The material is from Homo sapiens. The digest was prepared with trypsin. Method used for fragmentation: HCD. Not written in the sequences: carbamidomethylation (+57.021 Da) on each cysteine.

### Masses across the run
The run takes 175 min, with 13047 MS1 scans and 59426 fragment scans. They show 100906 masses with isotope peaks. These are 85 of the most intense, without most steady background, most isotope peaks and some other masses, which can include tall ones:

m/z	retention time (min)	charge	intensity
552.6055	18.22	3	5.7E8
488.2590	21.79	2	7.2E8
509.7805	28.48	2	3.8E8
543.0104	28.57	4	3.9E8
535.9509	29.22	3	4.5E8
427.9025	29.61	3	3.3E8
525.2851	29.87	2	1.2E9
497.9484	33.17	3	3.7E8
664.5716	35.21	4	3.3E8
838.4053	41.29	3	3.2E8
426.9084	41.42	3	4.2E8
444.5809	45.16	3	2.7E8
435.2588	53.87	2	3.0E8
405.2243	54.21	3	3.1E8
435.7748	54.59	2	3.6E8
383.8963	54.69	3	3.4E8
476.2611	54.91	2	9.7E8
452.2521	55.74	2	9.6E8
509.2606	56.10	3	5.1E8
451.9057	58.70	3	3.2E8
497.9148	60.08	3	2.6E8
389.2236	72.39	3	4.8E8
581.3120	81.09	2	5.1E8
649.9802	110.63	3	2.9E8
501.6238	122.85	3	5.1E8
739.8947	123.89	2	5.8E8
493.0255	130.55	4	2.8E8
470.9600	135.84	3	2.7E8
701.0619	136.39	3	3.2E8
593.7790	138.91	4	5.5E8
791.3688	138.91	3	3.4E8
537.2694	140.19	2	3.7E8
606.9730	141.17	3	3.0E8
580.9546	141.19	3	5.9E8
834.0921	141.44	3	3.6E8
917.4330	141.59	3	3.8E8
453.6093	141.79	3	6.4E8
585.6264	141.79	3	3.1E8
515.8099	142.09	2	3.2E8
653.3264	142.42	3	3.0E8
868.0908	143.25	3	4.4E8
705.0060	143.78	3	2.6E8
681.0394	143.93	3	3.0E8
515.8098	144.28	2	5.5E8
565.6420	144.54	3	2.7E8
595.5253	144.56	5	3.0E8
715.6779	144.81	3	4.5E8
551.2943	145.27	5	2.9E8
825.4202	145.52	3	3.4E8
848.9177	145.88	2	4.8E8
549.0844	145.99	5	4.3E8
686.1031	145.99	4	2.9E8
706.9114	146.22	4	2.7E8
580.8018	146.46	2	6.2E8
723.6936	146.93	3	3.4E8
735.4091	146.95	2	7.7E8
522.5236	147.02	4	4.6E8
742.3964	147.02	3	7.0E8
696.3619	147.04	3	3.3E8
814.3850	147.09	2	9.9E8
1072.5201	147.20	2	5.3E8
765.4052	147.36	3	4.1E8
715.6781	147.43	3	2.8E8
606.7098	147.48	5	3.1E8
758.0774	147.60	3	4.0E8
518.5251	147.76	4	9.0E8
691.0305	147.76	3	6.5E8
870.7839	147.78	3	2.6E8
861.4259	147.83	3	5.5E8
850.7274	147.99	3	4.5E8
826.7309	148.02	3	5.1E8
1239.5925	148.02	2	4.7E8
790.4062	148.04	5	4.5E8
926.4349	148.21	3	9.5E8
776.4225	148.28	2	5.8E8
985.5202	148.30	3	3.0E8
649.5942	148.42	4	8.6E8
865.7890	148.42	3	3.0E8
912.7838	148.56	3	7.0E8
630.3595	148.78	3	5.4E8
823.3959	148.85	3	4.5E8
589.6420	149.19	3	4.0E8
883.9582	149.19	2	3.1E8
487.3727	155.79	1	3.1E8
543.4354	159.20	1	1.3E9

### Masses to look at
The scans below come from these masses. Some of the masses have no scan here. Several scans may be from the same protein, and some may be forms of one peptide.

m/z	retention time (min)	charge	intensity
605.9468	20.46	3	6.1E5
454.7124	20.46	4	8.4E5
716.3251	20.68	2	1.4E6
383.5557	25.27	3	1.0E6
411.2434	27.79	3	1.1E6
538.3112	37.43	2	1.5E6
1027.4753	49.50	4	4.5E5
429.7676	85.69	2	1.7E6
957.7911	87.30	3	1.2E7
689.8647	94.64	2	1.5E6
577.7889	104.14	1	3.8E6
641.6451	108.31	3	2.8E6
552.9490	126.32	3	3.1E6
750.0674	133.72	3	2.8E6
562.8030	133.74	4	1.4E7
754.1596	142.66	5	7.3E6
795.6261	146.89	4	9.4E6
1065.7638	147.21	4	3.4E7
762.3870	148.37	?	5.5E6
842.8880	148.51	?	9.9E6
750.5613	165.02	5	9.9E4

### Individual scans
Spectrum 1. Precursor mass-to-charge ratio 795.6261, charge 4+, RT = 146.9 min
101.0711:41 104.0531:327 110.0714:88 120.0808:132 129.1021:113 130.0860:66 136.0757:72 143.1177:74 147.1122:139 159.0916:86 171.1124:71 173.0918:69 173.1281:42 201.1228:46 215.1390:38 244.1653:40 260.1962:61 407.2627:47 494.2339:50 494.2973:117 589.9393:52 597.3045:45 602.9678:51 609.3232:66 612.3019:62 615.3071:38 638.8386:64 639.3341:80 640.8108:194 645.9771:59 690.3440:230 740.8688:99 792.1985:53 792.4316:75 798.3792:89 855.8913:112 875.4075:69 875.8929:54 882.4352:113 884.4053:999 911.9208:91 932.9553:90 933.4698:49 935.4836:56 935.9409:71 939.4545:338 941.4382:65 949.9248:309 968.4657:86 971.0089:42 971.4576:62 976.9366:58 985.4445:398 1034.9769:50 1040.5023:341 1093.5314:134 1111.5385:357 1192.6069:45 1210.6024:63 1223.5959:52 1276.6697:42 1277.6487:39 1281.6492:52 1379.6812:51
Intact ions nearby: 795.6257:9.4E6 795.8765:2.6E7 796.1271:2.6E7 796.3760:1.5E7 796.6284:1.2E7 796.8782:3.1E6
Candidate: LAGHDNRVSCLGVTDDGMAVATGSWDSFLK (prob. 99%)
Protein: Guanine nucleotide-binding protein G(I)/G(S)/G(T) subunit beta-1 (GNB1, P62873) (or a close relative)
Labelled peaks:
| m/z | ion |
|---|---|
| 884.4053 | b17++ |
| 985.4445 | b19++ |
| 1111.5385 | y10+ |
| 1040.5023 | y9+ |
| 939.4545 | y8+ |
| 104.0531 | imm M |
| 949.9248 | b18++ |
| 690.3440 | b13++ |
| 640.8108 | b12++ |
| 147.1122 | y1+ |
| 1093.5314 | y10-H2O+ |
| 120.0808 | imm F |
| 494.2973 | y4+ |
| 882.4352 | y7+ |
| 129.1021 | y1-H2O+ |
| 855.8913 | b16++ |
| 740.8688 | b14++ |
| 798.3792 | b15++ |
| 110.0714 | imm H |
| 159.0916 | imm W |
| 143.1177 | LG-CO internal |
| 171.1124 | LG internal |
| 875.4075 | b17-H2O++ |
| 173.0918 | AT internal |
| 609.3232 | y5+ |
| 130.0860 | y1-NH3+ |
| 941.4382 | y18-H2O++ |
| 1210.6024 | y11+ |
| 612.3019 | b11++ |
| 260.1962 | y2+ |
| 976.9366 | b19-NH3++ |
| 875.8929 | b17-NH3++ |
| 1223.5959 | b11+ |
| 589.9393 | b17+++ |
| 1281.6492 | y12+ |
| 1379.6812 | b13+ |
| 1034.9769 | b20++ |
| 494.2339 | b5+ |
| 407.2627 | y3+ |
| 201.1228 | VT internal |
| 1192.6069 | y11-H2O+ |
| 173.1281 | VT-CO internal |

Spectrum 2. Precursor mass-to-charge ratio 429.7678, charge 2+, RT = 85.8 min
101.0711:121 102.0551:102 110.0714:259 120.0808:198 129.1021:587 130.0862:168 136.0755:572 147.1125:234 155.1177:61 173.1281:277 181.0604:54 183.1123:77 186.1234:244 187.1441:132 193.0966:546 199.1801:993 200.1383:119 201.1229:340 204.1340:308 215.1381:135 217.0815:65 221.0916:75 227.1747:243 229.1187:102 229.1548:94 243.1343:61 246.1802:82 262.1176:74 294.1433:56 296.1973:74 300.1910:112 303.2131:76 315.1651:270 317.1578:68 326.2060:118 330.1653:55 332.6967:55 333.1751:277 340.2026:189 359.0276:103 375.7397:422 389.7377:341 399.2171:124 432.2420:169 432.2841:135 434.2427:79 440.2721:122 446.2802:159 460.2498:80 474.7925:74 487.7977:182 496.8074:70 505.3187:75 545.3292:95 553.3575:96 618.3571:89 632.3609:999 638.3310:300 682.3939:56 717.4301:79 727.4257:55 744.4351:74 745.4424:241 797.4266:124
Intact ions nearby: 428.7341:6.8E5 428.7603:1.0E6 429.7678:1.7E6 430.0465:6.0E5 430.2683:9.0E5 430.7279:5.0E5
Candidate: LLSLVEGK (prob. 99%)
Protein: NCK-interacting protein with SH3 domain (NCKIPSD, Q9NZQ3)
Labelled peaks:
| m/z | ion |
|---|---|
| 632.3609 | y6+ |
| 199.1801 | a2+ |
| 129.1021 | y1-H2O+ |
| 204.1340 | y2+ |
| 333.1751 | y3+ |
| 315.1651 | y3-H2O+ |
| 186.1234 | y2-H2O+ |
| 227.1747 | b2+ |
| 745.4424 | y7+ |
| 147.1125 | y1+ |
| 432.2420 | y4+ |
| 130.0862 | y1-NH3+ |
| 300.1910 | SLV internal |
| 102.0551 | imm E |
| 545.3292 | y5+ |
| 296.1973 | b3-H2O+ |
| 727.4257 | y7-H2O+ |

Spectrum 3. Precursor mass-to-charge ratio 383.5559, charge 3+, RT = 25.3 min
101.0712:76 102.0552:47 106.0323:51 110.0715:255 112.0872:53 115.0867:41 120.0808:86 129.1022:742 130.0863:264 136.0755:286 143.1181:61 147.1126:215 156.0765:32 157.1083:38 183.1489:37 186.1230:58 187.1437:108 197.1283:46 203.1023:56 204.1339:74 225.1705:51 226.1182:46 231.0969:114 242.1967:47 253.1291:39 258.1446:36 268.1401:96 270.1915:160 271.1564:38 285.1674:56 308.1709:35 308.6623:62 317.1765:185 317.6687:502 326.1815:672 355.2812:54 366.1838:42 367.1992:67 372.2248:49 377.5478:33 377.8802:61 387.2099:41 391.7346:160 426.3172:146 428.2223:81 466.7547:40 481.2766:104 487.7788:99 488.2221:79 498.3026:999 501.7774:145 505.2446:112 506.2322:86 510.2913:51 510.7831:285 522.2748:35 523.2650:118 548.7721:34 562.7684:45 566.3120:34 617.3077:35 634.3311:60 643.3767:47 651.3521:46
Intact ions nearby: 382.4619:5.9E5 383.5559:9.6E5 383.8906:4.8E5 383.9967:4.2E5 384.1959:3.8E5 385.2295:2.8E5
Candidate: RLLDQRYGK (prob. 99%)
Protein: E3 ubiquitin-protein ligase RNF14 (RNF14, Q9UBS8)
Labelled peaks:
| m/z | ion |
|---|---|
| 498.3026 | b4+ |
| 129.1022 | y1-H2O+ |
| 326.1815 | y5++ |
| 317.6687 | y5-NH3++ |
| 136.0755 | imm Y |
| 130.0863 | y1-NH3+ |
| 147.1126 | y1+ |
| 391.7346 | b6++ |
| 270.1915 | b2+ |
| 501.7774 | b8++ |
| 481.2766 | b4-NH3+ |
| 487.7788 | y8-H2O++ |
| 101.0712 | imm Q |
| 204.1339 | y2+ |
| 367.1992 | y3+ |
| 377.8802 | prec-NH3+++ |
| 634.3311 | y5-NH3+ |
| 186.1230 | y2-H2O+ |
| 285.1674 | QR internal |
| 355.2812 | a3+ |
| 112.0872 | imm R-NH3 |
| 242.1967 | a2+ |
| 651.3521 | y5+ |
| 377.5478 | prec-H2O+++ |

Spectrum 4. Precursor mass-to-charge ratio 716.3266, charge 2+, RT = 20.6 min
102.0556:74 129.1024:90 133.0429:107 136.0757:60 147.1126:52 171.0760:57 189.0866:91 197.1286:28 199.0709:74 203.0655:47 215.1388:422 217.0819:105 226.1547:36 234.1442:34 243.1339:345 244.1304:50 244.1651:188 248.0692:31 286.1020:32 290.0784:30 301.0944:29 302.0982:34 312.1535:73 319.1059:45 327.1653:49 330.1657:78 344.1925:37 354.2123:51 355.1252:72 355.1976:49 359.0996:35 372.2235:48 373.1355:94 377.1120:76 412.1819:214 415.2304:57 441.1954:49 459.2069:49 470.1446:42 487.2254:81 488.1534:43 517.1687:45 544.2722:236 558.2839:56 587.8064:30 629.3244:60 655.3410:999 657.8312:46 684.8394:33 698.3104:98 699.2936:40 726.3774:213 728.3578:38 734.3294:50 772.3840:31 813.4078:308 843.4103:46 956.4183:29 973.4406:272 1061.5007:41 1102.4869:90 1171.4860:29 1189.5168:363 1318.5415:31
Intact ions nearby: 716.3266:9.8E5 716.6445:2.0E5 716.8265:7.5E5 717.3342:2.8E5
Candidate: LESECSAPGEQPK (prob. 99%)
Protein: Sodium-driven chloride bicarbonate exchanger (SLC4A10, Q6U841) (or a close relative)
Labelled peaks:
| m/z | ion |
|---|---|
| 655.3410 | y6+ |
| 215.1388 | a2+ |
| 1189.5168 | y11+ |
| 243.1339 | b2+ |
| 813.4078 | y8+ |
| 973.4406 | y9+ |
| 412.1819 | PGEQ internal |
| 726.3774 | y7+ |
| 244.1651 | y2+ |
| 133.0429 | imm C(cam) |
| 217.0819 | ES internal |
| 189.0866 | ES-CO internal |
| 129.1024 | y1-H2O+ |
| 1102.4869 | y10+ |
| 487.2254 | y9++ |
| 330.1657 | b3+ |
| 377.1120 | SEC internal |
| 199.0709 | ES-H2O internal |
| 102.0556 | imm E |
| 312.1535 | b3-H2O+ |
| 558.2839 | y5+ |
| 147.1126 | y1+ |
| 354.2123 | y3-H2O+ |
| 355.1976 | y3-NH3+ |
| 459.2069 | b4+ |
| 441.1954 | b4-H2O+ |
| 372.2235 | y3+ |
| 319.1059 | CSA internal |
| 226.1547 | y2-H2O+ |
| 359.0996 | SEC-H2O internal |
| 248.0692 | CS internal |
| 290.0784 | EC internal |
| 956.4183 | y9-NH3+ |
| 301.0944 | CSA-H2O internal |

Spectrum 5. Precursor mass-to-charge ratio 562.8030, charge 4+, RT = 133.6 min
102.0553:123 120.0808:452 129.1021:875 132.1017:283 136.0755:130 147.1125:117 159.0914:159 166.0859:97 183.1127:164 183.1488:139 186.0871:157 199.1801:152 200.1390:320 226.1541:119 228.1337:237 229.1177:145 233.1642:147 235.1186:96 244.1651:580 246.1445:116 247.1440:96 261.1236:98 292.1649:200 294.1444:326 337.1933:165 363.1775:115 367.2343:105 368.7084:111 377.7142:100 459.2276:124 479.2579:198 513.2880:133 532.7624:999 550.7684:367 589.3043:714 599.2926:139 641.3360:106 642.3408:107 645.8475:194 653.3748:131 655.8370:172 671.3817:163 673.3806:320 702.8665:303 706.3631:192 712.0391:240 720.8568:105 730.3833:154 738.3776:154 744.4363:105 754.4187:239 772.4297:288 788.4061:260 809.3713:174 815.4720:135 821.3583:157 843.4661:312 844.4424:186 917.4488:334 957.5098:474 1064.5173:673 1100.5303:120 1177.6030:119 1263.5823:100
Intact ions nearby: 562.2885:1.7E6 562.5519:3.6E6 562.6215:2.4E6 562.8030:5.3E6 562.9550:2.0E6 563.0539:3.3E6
Candidate: LGIRGSSTANLIFEDCRIPK as its M+1 isotope (prob. 99%)
Protein: Short-chain specific acyl-CoA dehydrogenase, mitochondrial (ACADS, P16219)
Labelled peaks:
| m/z | ion |
|---|---|
| 532.7624 | y8++ |
| 129.1021 | y1-H2O+ |
| 589.3043 | y9++ |
| 1064.5173 | y8+ |
| 244.1651 | y2+ |
| 957.5098 | b10+ |
| 120.0808 | imm F |
| 917.4488 | y7+ |
| 673.3806 | y5+ |
| 200.1390 | NL-CO internal |
| 843.4661 | b9+ |
| 702.8665 | y11++ |
| 772.4297 | b8+ |
| 788.4061 | y6+ |
| 712.0391 | y19+++ |
| 754.4187 | b8-H2O+ |
| 228.1337 | NL internal |
| 479.2579 | b10++ |
| 645.8475 | y10++ |
| 337.1933 | y5++ |
| 671.3817 | b7+ |
| 186.0871 | AN internal |
| 815.4720 | a9+ |
| 653.3748 | b7-H2O+ |
| 459.2276 | y7++ |
| 102.0553 | imm E |
| 226.1541 | y2-H2O+ |
| 1177.6030 | y9+ |
| 147.1125 | y1+ |
| 744.4363 | a8+ |
| 377.7142 | b8-H2O++ |

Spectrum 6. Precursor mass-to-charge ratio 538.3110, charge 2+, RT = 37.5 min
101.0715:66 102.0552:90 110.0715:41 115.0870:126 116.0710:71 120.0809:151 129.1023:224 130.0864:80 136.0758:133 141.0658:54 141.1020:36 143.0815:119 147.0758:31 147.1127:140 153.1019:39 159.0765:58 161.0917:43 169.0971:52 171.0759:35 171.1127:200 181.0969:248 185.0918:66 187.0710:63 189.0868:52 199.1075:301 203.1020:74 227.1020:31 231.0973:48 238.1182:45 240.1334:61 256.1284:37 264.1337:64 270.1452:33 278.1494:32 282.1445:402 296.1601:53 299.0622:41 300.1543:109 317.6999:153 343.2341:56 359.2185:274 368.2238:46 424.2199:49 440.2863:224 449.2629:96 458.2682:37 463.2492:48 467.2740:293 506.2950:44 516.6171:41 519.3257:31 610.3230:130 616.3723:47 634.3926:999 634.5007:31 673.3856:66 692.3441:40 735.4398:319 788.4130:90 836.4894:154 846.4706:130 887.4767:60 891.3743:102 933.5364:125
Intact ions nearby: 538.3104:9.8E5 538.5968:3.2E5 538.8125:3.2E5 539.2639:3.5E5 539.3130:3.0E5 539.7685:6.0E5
Candidate: AAPTTPPPPVK (prob. 99%)
Protein: NCK-interacting protein with SH3 domain (NCKIPSD, Q9NZQ3)
Labelled peaks:
| m/z | ion |
|---|---|
| 634.3926 | y6+ |
| 282.1445 | PTT-H2O internal |
| 735.4398 | y7+ |
| 199.1075 | PT internal |
| 467.2740 | y9++ |
| 359.2185 | y7-H2O++ |
| 181.0969 | PT-H2O internal |
| 440.2863 | y4+ |
| 129.1023 | y1-H2O+ |
| 171.1127 | PT-CO internal |
| 836.4894 | y8+ |
| 317.6999 | y6++ |
| 147.1127 | y1+ |
| 115.0870 | a2+ |
| 933.5364 | y9+ |
| 143.0815 | b2+ |
| 300.1543 | PTT internal |
| 130.0864 | y1-NH3+ |
| 203.1020 | TT internal |
| 185.0918 | TT-H2O internal |
| 240.1334 | b3+ |
| 343.2341 | y3+ |
| 296.1601 | TPP internal |
| 169.0971 | AP internal |
| 424.2199 | b5-H2O+ |
| 368.2238 | y7++ |
| 458.2682 | y9-H2O++ |
| 141.1020 | AP-CO internal |
| 270.1452 | APT internal |
| 278.1494 | TPP-H2O internal |

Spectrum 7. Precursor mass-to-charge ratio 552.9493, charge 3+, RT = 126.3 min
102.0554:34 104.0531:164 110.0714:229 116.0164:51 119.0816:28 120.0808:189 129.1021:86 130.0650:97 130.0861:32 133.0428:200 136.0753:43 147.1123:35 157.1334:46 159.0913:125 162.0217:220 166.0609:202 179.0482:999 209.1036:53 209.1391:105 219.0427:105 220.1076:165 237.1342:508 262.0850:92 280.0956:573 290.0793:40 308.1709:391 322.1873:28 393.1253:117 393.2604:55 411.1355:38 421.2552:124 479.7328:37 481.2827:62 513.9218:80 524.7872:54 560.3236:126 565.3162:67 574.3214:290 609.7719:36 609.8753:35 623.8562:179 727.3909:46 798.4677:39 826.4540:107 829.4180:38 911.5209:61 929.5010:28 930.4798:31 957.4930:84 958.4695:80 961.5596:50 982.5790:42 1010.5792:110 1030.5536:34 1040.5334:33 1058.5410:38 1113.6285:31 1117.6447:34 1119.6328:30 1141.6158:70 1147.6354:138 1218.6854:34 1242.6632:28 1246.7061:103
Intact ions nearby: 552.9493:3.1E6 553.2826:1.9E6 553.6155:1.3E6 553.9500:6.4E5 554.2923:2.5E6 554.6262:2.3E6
Candidate: VHAIPLRSSWVMTC (prob. 99%)
Protein: Guanine nucleotide-binding protein G(I)/G(S)/G(T) subunit beta-1 (GNB1, P62873) (or a close relative)
Labelled peaks:
| m/z | ion |
|---|---|
| 179.0482 | y1+ |
| 280.0956 | y2+ |
| 237.1342 | b2+ |
| 308.1709 | b3+ |
| 574.3214 | b10++ |
| 110.0714 | imm H |
| 133.0428 | imm C(cam) |
| 623.8562 | b11++ |
| 104.0531 | imm M |
| 1147.6354 | b10+ |
| 159.0913 | imm W |
| 421.2552 | b4+ |
| 393.1253 | y3-H2O+ |
| 209.1391 | a2+ |
| 1246.7061 | b11+ |
| 262.0850 | y2-H2O+ |
| 565.3162 | b10-H2O++ |
| 481.2827 | b9++ |
| 393.2604 | a4+ |
| 209.1036 | HA internal |
| 961.5596 | b9+ |
| 727.3909 | PLRSSW internal |
| 411.1355 | y3+ |
| 322.1873 | HAI internal |

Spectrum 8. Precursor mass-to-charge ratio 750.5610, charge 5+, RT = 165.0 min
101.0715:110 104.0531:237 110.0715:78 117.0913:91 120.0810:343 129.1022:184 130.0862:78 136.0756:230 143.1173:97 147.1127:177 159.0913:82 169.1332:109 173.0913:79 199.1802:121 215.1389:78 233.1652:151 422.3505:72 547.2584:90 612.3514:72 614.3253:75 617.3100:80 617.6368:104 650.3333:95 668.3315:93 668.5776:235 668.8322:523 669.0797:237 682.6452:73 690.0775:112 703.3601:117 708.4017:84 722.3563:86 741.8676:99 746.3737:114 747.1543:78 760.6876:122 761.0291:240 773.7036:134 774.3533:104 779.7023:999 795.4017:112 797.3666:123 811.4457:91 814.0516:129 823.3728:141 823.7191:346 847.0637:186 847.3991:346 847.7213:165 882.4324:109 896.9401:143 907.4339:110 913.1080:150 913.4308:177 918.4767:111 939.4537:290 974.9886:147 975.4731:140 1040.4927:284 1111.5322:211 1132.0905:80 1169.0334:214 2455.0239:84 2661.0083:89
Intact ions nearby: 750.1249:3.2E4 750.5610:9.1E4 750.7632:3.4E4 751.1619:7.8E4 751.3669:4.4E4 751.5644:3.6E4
Against scan 1, the neutral mass is about 569.29 Da heavier. Recurring here: scan 1's y1+, y7+, y8+, y9+ and y10+. Moved by the same mass, divided by the ion's charge: that scan's b11++ to 896.9401 (b17++ here), b13++ to 974.9886 (b19++ here), b17++ to 1169.0334 (b23++ here), b17+++ to 779.7023 (b23+++ here).
Candidate: ADRAGVLAGHDNRVSCLGVTDDGMAVATGSWDSFLK (prob. 90%)
Protein: Guanine nucleotide-binding protein G(I)/G(S)/G(T) subunit beta-1 (GNB1, P62873)
Labelled peaks:
| m/z | ion |
|---|---|
| 779.7023 | b23+++ |
| 847.3991 | b25+++ iso1 |
| 120.0810 | imm F |
| 939.4537 | y8+ |
| 1040.4927 | y9+ |
| 761.0291 | b22+++ iso1 |
| 104.0531 | imm M |
| 1169.0334 | b23++ |
| 1111.5322 | y10+ |
| 847.0637 | b25+++ |
| 129.1022 | y1-H2O+ |
| 147.1127 | y1+ |
| 974.9886 | b19++ |
| 896.9401 | b17++ |
| 823.3728 | b24+++ |
| 760.6876 | b22+++ |
| 795.4017 | y6+ |
| 882.4324 | y7+ |
| 650.3333 | b19+++ |
| 811.4457 | b9+ |
| 547.2584 | y10-H2O++ |
| 722.3563 | b21+++ |
| 159.0913 | imm W |
| 617.3100 | b18+++ |
| 173.0913 | AT internal |
| 110.0715 | imm H |
| 747.1543 | prec-NH3^5 |
| 130.0862 | y1-NH3+ |

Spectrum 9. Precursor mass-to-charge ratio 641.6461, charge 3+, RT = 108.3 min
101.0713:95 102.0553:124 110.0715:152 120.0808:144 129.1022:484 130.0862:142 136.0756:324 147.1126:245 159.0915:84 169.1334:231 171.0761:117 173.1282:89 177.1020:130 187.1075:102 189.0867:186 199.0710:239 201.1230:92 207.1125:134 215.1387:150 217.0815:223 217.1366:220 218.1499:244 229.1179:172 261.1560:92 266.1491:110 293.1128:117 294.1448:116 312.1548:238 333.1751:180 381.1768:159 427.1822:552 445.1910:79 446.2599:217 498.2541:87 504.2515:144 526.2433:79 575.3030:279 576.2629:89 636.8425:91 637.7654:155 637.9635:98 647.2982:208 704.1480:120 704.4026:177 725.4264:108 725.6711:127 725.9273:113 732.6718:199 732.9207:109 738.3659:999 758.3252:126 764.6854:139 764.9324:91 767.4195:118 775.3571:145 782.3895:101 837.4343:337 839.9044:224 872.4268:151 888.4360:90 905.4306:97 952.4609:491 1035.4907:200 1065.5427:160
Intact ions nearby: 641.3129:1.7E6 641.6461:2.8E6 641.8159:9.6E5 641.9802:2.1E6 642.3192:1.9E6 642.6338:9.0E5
Candidate: LMDLRNEYLQADEANK (prob. 99%)
Protein: E3 ubiquitin-protein ligase RNF14 (RNF14, Q9UBS8)
Labelled peaks:
| m/z | ion |
|---|---|
| 129.1022 | y1-H2O+ |
| 136.0756 | imm Y |
| 147.1126 | y1+ |
| 839.9044 | y14++ |
| 217.1366 | a2+ |
| 647.2982 | y6+ |
| 1035.4907 | b8+ |
| 872.4268 | b7+ |
| 775.3571 | y7+ |
| 130.0862 | y1-NH3+ |
| 758.3252 | y7-NH3+ |
| 102.0553 | imm E |
| 782.3895 | y13++ |
| 905.4306 | y15++ |
| 101.0713 | imm Q |
| 261.1560 | y2+ |
| 888.4360 | y8+ |
| 576.2629 | y5+ |

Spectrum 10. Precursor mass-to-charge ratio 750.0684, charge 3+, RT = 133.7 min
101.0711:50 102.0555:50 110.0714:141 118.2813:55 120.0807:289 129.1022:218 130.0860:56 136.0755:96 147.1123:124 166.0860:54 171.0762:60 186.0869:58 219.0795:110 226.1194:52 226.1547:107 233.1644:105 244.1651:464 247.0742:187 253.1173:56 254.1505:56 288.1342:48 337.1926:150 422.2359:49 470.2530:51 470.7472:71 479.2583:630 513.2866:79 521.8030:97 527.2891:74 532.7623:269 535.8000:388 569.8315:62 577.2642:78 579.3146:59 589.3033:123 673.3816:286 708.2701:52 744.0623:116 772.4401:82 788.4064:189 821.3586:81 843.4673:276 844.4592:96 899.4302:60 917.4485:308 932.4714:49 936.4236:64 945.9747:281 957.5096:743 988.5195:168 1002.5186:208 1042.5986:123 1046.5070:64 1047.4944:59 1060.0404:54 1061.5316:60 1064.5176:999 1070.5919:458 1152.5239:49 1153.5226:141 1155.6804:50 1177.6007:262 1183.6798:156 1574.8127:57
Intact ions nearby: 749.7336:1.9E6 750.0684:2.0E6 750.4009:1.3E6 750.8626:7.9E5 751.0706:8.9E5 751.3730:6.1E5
Candidate: LGIRGSSTANLIFEDCRIPK as its M+1 isotope (prob. 99%)
Protein: Short-chain specific acyl-CoA dehydrogenase, mitochondrial (ACADS, P16219)
Labelled peaks:
| m/z | ion |
|---|---|
| 1064.5176 | y8+ |
| 957.5096 | b10+ |
| 479.2583 | b10++ |
| 244.1651 | y2+ |
| 1070.5919 | b11+ |
| 535.8000 | b11++ |
| 917.4485 | y7+ |
| 120.0807 | imm F |
| 673.3816 | y5+ |
| 945.9747 | b17++ |
| 843.4673 | b9+ |
| 532.7623 | y8++ |
| 1177.6007 | y9+ |
| 129.1022 | y1-H2O+ |
| 1002.5186 | b18++ |
| 788.4064 | y6+ |
| 1183.6798 | b12+ |
| 337.1926 | y5++ |
| 147.1123 | y1+ |
| 589.3033 | y9++ |
| 1042.5986 | a11+ |
| 744.0623 | prec-NH3+++ |
| 226.1547 | y2-H2O+ |
| 527.2891 | b11-NH3++ |
| 470.7472 | b10-NH3++ |
| 1046.5070 | y8-H2O+ |
| 899.4302 | y7-H2O+ |
| 1047.4944 | y8-NH3+ |
| 186.0869 | AN internal |
| 1574.8127 | b15+ |
| 130.0860 | y1-NH3+ |
| 470.2530 | b10-H2O++ |
| 1155.6804 | a12+ |
| 102.0555 | imm E |
| 422.2359 | b9++ |

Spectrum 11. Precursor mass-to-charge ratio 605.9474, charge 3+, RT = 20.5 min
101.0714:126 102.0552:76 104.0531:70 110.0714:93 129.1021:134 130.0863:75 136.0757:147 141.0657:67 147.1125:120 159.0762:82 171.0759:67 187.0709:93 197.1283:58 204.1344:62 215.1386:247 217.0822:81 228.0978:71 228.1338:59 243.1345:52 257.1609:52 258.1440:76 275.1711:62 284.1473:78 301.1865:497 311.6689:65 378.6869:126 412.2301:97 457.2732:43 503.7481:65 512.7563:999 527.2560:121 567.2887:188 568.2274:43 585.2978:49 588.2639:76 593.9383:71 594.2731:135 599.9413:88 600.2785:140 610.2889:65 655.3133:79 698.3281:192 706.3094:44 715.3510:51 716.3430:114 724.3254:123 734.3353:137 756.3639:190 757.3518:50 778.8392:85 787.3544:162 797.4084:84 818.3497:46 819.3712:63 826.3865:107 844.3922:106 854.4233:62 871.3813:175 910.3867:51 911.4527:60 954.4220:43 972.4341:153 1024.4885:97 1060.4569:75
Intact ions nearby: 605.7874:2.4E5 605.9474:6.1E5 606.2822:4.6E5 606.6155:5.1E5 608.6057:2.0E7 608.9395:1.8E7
Candidate: ELARDMQTDTQDHQK (prob. 99%)
Protein: NCK-interacting protein with SH3 domain (NCKIPSD, Q9NZQ3)
Labelled peaks:
| m/z | ion |
|---|---|
| 215.1386 | a2+ |
| 698.3281 | b6-H2O+ |
| 756.3639 | y6+ |
| 567.2887 | b5-H2O+ |
| 871.3813 | y7+ |
| 787.3544 | y13++ |
| 972.4341 | y8+ |
| 600.2785 | prec-NH3+++ |
| 129.1021 | y1-H2O+ |
| 101.0714 | imm Q |
| 378.6869 | y6++ |
| 527.2560 | y4+ |
| 147.1125 | y1+ |
| 716.3430 | b6+ |
| 826.3865 | b7-H2O+ |
| 844.3922 | b7+ |
| 412.2301 | y3+ |
| 110.0714 | imm H |
| 599.9413 | prec-H2O+++ |
| 778.8392 | y13-NH3++ |
| 217.0822 | TD internal |
| 655.3133 | y5+ |
| 284.1473 | b5-H2O++ |
| 258.1440 | y2-NH3+ |
| 102.0552 | a1+ |
| 130.0863 | y1-NH3+ |
| 1060.4569 | b9+ |
| 104.0531 | imm M |
| 275.1711 | y2+ |
| 257.1609 | y2-H2O+ |
| 243.1345 | b2+ |
| 585.2978 | b5+ |
| 954.4220 | y8-H2O+ |

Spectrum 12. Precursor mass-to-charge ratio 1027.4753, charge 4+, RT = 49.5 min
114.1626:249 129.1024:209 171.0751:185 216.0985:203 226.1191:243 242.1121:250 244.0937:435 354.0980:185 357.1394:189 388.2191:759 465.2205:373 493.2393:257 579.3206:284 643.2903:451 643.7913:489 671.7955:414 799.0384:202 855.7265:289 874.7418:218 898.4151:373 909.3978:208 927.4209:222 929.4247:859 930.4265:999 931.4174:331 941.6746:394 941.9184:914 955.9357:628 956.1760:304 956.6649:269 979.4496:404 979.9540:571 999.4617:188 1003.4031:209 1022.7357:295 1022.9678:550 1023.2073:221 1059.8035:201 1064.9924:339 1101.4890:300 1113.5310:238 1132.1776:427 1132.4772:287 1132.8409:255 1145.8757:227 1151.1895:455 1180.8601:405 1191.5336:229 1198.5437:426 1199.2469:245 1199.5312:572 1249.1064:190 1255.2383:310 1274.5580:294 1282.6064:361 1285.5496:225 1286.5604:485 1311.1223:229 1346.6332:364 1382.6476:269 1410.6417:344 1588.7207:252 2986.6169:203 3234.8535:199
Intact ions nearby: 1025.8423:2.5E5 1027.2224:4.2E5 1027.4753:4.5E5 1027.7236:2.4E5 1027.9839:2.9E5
Candidate: unknown

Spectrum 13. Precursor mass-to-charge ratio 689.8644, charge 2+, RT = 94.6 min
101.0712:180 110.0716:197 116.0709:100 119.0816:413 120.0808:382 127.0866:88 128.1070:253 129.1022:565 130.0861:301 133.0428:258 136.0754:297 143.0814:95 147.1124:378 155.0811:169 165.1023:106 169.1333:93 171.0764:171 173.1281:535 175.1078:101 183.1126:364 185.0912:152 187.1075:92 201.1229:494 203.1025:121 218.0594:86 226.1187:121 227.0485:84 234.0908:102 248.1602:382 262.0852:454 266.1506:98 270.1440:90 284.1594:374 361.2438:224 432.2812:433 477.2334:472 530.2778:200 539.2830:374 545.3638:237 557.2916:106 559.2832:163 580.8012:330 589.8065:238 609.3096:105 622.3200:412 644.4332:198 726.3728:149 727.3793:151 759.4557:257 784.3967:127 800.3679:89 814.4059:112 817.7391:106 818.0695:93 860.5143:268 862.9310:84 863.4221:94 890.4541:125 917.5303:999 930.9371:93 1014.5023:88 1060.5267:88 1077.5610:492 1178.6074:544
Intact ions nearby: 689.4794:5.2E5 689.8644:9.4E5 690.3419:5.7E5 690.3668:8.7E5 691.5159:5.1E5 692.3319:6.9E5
Candidate: VTTCGTDVIALTK (prob. 99%)
Protein: BLOC-1-related complex subunit 7 (BORCS7, Q96B45)
Labelled peaks:
| m/z | ion |
|---|---|
| 917.5303 | y9+ |
| 129.1022 | y1-H2O+ |
| 1178.6074 | y11+ |
| 173.1281 | a2+ |
| 201.1229 | b2+ |
| 1077.5610 | y10+ |
| 262.0852 | TC internal |
| 432.2812 | y4+ |
| 248.1602 | y2+ |
| 147.1124 | y1+ |
| 284.1594 | b3-H2O+ |
| 539.2830 | y10++ |
| 183.1126 | b2-H2O+ |
| 580.8012 | y11-H2O++ |
| 130.0861 | y1-NH3+ |
| 860.5143 | y8+ |
| 133.0428 | imm C(cam) |
| 759.4557 | y7+ |
| 589.8065 | y11++ |
| 545.3638 | y5+ |
| 361.2438 | y3+ |
| 530.2778 | y10-H2O++ |
| 644.4332 | y6+ |
| 185.0912 | TT-H2O internal |
| 203.1025 | TT internal |
| 234.0908 | TC-CO internal |
| 175.1078 | TT-CO internal |
| 1060.5267 | y10-NH3+ |
| 218.0594 | CG internal |

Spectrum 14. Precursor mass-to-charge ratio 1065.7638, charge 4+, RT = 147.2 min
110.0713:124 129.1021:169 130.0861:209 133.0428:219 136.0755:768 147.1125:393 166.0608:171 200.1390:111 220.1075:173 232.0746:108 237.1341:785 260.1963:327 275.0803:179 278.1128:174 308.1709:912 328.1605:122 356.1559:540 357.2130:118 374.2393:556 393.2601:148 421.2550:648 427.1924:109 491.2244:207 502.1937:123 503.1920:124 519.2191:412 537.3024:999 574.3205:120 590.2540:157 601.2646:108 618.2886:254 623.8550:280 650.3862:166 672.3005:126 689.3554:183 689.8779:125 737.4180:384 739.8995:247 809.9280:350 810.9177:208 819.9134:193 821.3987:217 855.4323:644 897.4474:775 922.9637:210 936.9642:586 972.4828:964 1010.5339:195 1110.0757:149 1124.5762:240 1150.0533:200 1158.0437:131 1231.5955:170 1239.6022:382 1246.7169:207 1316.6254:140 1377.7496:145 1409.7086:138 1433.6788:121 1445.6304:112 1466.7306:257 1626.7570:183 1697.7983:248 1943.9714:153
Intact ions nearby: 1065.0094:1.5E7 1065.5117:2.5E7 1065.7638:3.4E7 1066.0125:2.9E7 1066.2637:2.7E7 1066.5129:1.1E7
Candidate: VHAIPLRSSWVMTCAYAPSGNYVACGGLDNICSIYNLK as its M+2 isotope (prob. 99%)
Protein: Guanine nucleotide-binding protein G(I)/G(S)/G(T) subunit beta-1 (GNB1, P62873)
Labelled peaks:
| m/z | ion |
|---|---|
| 537.3024 | y4+ |
| 972.4828 | b17++ |
| 308.1709 | b3+ |
| 237.1341 | b2+ |
| 897.4474 | y7+ |
| 136.0755 | imm Y |
| 421.2550 | b4+ |
| 855.4323 | b15++ |
| 936.9642 | b16++ |
| 374.2393 | y3+ |
| 356.1559 | PSGN internal |
| 519.2191 | PSGNY internal |
| 147.1125 | y1+ |
| 737.4180 | y6+ |
| 1239.6022 | y10+ |
| 260.1963 | y2+ |
| 623.8550 | b11++ |
| 1466.7306 | y13+ |
| 618.2886 | PSGNYV internal |
| 1697.7983 | y15+ |
| 739.8995 | b13++ |
| 1124.5762 | y9+ |
| 133.0428 | imm C(cam) |
| 821.3987 | b22+++ |
| 130.0861 | y1-NH3+ |
| 1150.0533 | b21++ |
| 1010.5339 | y8+ |
| 819.9134 | b14++ |
| 1626.7570 | y14+ |
| 275.0803 | CGG internal |
| 278.1128 | NY internal |
| 1231.5955 | b22++ |
| 129.1021 | y1-H2O+ |
| 650.3862 | y5+ |
| 1943.9714 | b17+ |
| 393.2601 | a4+ |
| 1377.7496 | b12+ |
| 1409.7086 | y12+ |
| 1158.0437 | y21++ |
| 503.1920 | DNIC internal |
| 110.0713 | imm H |
| 574.3205 | b10++ |
| 357.2130 | y3-NH3+ |
| 232.0746 | CA internal |

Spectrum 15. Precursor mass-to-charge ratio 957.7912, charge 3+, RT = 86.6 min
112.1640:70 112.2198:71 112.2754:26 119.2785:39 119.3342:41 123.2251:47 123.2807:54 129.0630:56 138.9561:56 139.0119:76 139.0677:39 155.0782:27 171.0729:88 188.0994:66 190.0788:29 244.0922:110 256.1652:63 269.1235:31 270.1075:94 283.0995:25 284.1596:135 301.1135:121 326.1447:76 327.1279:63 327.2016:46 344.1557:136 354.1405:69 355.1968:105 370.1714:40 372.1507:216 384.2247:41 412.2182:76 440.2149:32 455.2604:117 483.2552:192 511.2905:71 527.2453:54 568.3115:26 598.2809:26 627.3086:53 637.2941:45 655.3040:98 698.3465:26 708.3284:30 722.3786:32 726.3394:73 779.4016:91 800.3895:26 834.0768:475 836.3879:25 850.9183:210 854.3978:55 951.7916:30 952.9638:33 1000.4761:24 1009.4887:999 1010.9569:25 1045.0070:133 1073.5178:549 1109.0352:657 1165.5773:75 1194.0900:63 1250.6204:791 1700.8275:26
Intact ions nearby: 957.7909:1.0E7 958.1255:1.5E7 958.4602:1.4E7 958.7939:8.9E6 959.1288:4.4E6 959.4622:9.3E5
Candidate: none found

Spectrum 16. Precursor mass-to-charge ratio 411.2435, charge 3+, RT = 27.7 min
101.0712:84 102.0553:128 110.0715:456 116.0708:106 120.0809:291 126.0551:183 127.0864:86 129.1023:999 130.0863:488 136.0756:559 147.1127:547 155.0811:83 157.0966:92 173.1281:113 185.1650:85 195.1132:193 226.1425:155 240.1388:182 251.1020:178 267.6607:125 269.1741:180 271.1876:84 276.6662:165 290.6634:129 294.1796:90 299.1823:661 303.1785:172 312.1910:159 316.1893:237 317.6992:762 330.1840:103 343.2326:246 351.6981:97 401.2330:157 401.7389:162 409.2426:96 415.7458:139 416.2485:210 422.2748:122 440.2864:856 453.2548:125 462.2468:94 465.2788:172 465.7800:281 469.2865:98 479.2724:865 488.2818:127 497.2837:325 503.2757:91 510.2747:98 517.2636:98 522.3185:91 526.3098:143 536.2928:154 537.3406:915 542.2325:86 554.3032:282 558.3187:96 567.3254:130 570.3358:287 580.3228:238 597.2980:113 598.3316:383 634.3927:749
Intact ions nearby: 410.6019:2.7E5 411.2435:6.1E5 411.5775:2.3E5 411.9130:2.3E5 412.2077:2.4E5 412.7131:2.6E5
Relative to scan 6, this peptide measures about 156.10 Da heavier. Recurring here: that scan's y1+, y3+, y4+, y6+ and y6++. Moved by the same mass: that scan's b2+ to 299.1823 (b3+ here).
Candidate: RAAPTTPPPPVK (prob. 99%)
Protein: NCK-interacting protein with SH3 domain (NCKIPSD, Q9NZQ3)
Labelled peaks:
| m/z | ion |
|---|---|
| 129.1023 | y1-H2O+ |
| 537.3406 | y5+ |
| 479.2724 | b5-H2O+ |
| 440.2864 | y4+ |
| 317.6992 | y6++ |
| 634.3927 | y6+ |
| 299.1823 | b3+ |
| 147.1127 | y1+ |
| 130.0863 | y1-NH3+ |
| 598.3316 | b6+ |
| 497.2837 | b5+ |
| 570.3358 | a6+ |
| 343.2326 | y3+ |
| 580.3228 | b6-H2O+ |
| 195.1132 | PP internal |
| 240.1388 | b5-H2O++ |
| 269.1741 | y5++ |
| 290.6634 | b6-H2O++ |
| 422.2748 | y4-H2O+ |
| 469.2865 | a5+ |
| 294.1796 | PPV internal |
| 271.1876 | a3+ |

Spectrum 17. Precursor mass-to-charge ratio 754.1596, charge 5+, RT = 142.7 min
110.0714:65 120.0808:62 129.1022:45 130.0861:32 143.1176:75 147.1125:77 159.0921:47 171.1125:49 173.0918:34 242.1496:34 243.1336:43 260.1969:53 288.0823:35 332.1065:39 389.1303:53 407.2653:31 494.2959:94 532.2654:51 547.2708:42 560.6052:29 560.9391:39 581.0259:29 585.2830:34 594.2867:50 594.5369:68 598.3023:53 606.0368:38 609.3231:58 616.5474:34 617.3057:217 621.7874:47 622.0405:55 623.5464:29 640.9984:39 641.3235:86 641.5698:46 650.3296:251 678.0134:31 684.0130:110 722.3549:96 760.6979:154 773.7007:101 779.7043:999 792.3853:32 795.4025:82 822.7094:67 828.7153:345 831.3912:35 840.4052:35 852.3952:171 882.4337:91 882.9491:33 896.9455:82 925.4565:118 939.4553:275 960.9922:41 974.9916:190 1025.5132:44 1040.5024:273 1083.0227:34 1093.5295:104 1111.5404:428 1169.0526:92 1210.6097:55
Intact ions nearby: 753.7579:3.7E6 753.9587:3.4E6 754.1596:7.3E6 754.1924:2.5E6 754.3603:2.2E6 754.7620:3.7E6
Candidate: ADRAGVLAGHDNRVSCLGVTDDGM[+15.9949]AVATGSWDSFLK as its M+2 isotope (prob. 99%)
Protein: Guanine nucleotide-binding protein G(I)/G(S)/G(T) subunit beta-1 (GNB1, P62873)
Labelled peaks:
| m/z | ion |
|---|---|
| 779.7043 | b23+++ |
| 1111.5404 | y10+ |
| 828.7153 | b24+++ |
| 939.4553 | y8+ |
| 1040.5024 | y9+ |
| 650.3296 | b19+++ |
| 617.3057 | b18+++ |
| 974.9916 | b19++ |
| 852.3952 | b25+++ |
| 760.6979 | b22+++ |
| 925.4565 | b18++ |
| 684.0130 | b20+++ |
| 1093.5295 | y10-H2O+ |
| 722.3549 | b21+++ |
| 494.2959 | y4+ |
| 1169.0526 | b23++ |
| 882.4337 | y7+ |
| 641.3235 | y12++ |
| 795.4025 | y6+ |
| 896.9455 | b17++ |
| 147.1125 | y1+ |
| 143.1176 | LG-CO internal |
| 110.0714 | imm H |
| 120.0808 | imm F |
| 609.3231 | y5+ |
| 1210.6097 | y11+ |
| 260.1969 | y2+ |
| 389.1303 | TDDG internal |
| 598.3023 | b17+++ |
| 532.2654 | b11++ |
| 171.1125 | LG internal |
| 159.0921 | imm W |
| 129.1022 | y1-H2O+ |
| 1025.5132 | b20++ |
| 547.2708 | y10-H2O++ |
| 560.9391 | b16+++ iso1 |
| 332.1065 | TDD internal |
| 831.3912 | b16-H2O++ |
| 288.0823 | DDG internal |
| 840.4052 | b16++ |
| 173.0918 | AT internal |
| 242.1496 | LAG internal |
| 1083.0227 | b21++ |
| 130.0861 | y1-NH3+ |
| 407.2653 | y3+ |
| 560.6052 | b16+++ |

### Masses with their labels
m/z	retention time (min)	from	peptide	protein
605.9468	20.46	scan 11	ELARDMQTDTQDHQK	NCKIPSD
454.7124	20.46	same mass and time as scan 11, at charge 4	ELARDMQTDTQDHQK	NCKIPSD
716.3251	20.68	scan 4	LESECSAPGEQPK	SLC4A10 (or a close relative)
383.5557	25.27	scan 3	RLLDQRYGK	RNF14
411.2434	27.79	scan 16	RAAPTTPPPPVK	NCKIPSD
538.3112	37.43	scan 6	AAPTTPPPPVK	NCKIPSD
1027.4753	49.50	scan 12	unassigned	-
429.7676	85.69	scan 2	LLSLVEGK	NCKIPSD
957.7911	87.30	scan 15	unassigned	-
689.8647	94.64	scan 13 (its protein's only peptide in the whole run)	VTTCGTDVIALTK	BORCS7 (rests on one peptide)
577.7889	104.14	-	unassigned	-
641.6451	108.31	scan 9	LMDLRNEYLQADEANK	RNF14
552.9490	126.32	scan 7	VHAIPLRSSWVMTC	GNB1 (or a close relative)
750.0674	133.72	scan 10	LGIRGSSTANLIFEDCRIPK as its M+1 isotope	ACADS
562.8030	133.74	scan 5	LGIRGSSTANLIFEDCRIPK as its M+1 isotope	ACADS
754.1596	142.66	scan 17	ADRAGVLAGHDNRVSCLGVTDDGM[+15.9949]AVATGSWDSFLK as its M+2 isotope	GNB1
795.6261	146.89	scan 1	LAGHDNRVSCLGVTDDGMAVATGSWDSFLK	GNB1 (or a close relative)
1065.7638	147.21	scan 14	VHAIPLRSSWVMTCAYAPSGNYVACGGLDNICSIYNLK as its M+2 isotope	GNB1
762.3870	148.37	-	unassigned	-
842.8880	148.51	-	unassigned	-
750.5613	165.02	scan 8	ADRAGVLAGHDNRVSCLGVTDDGMAVATGSWDSFLK	GNB1

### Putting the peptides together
- Scans 1, 7, 8, 14 and 17: 4 peptides of Guanine nucleotide-binding protein G(I)/G(S)/G(T) subunit beta-1 (GNB1, P62873). These scans cover residues 90-127 and 302-337 of its 340 residues. 2 of the peptides could also come from a close relative.
- Scans 2, 6, 11 and 16: 4 peptides of NCK-interacting protein with SH3 domain (NCKIPSD, Q9NZQ3). These scans cover residues 176-187, 357-364 and 486-500 of its 722 residues.
- Scans 3 and 9: 2 peptides of E3 ubiquitin-protein ligase RNF14 (RNF14, Q9UBS8). These scans cover residues 357-381 of its 474 residues.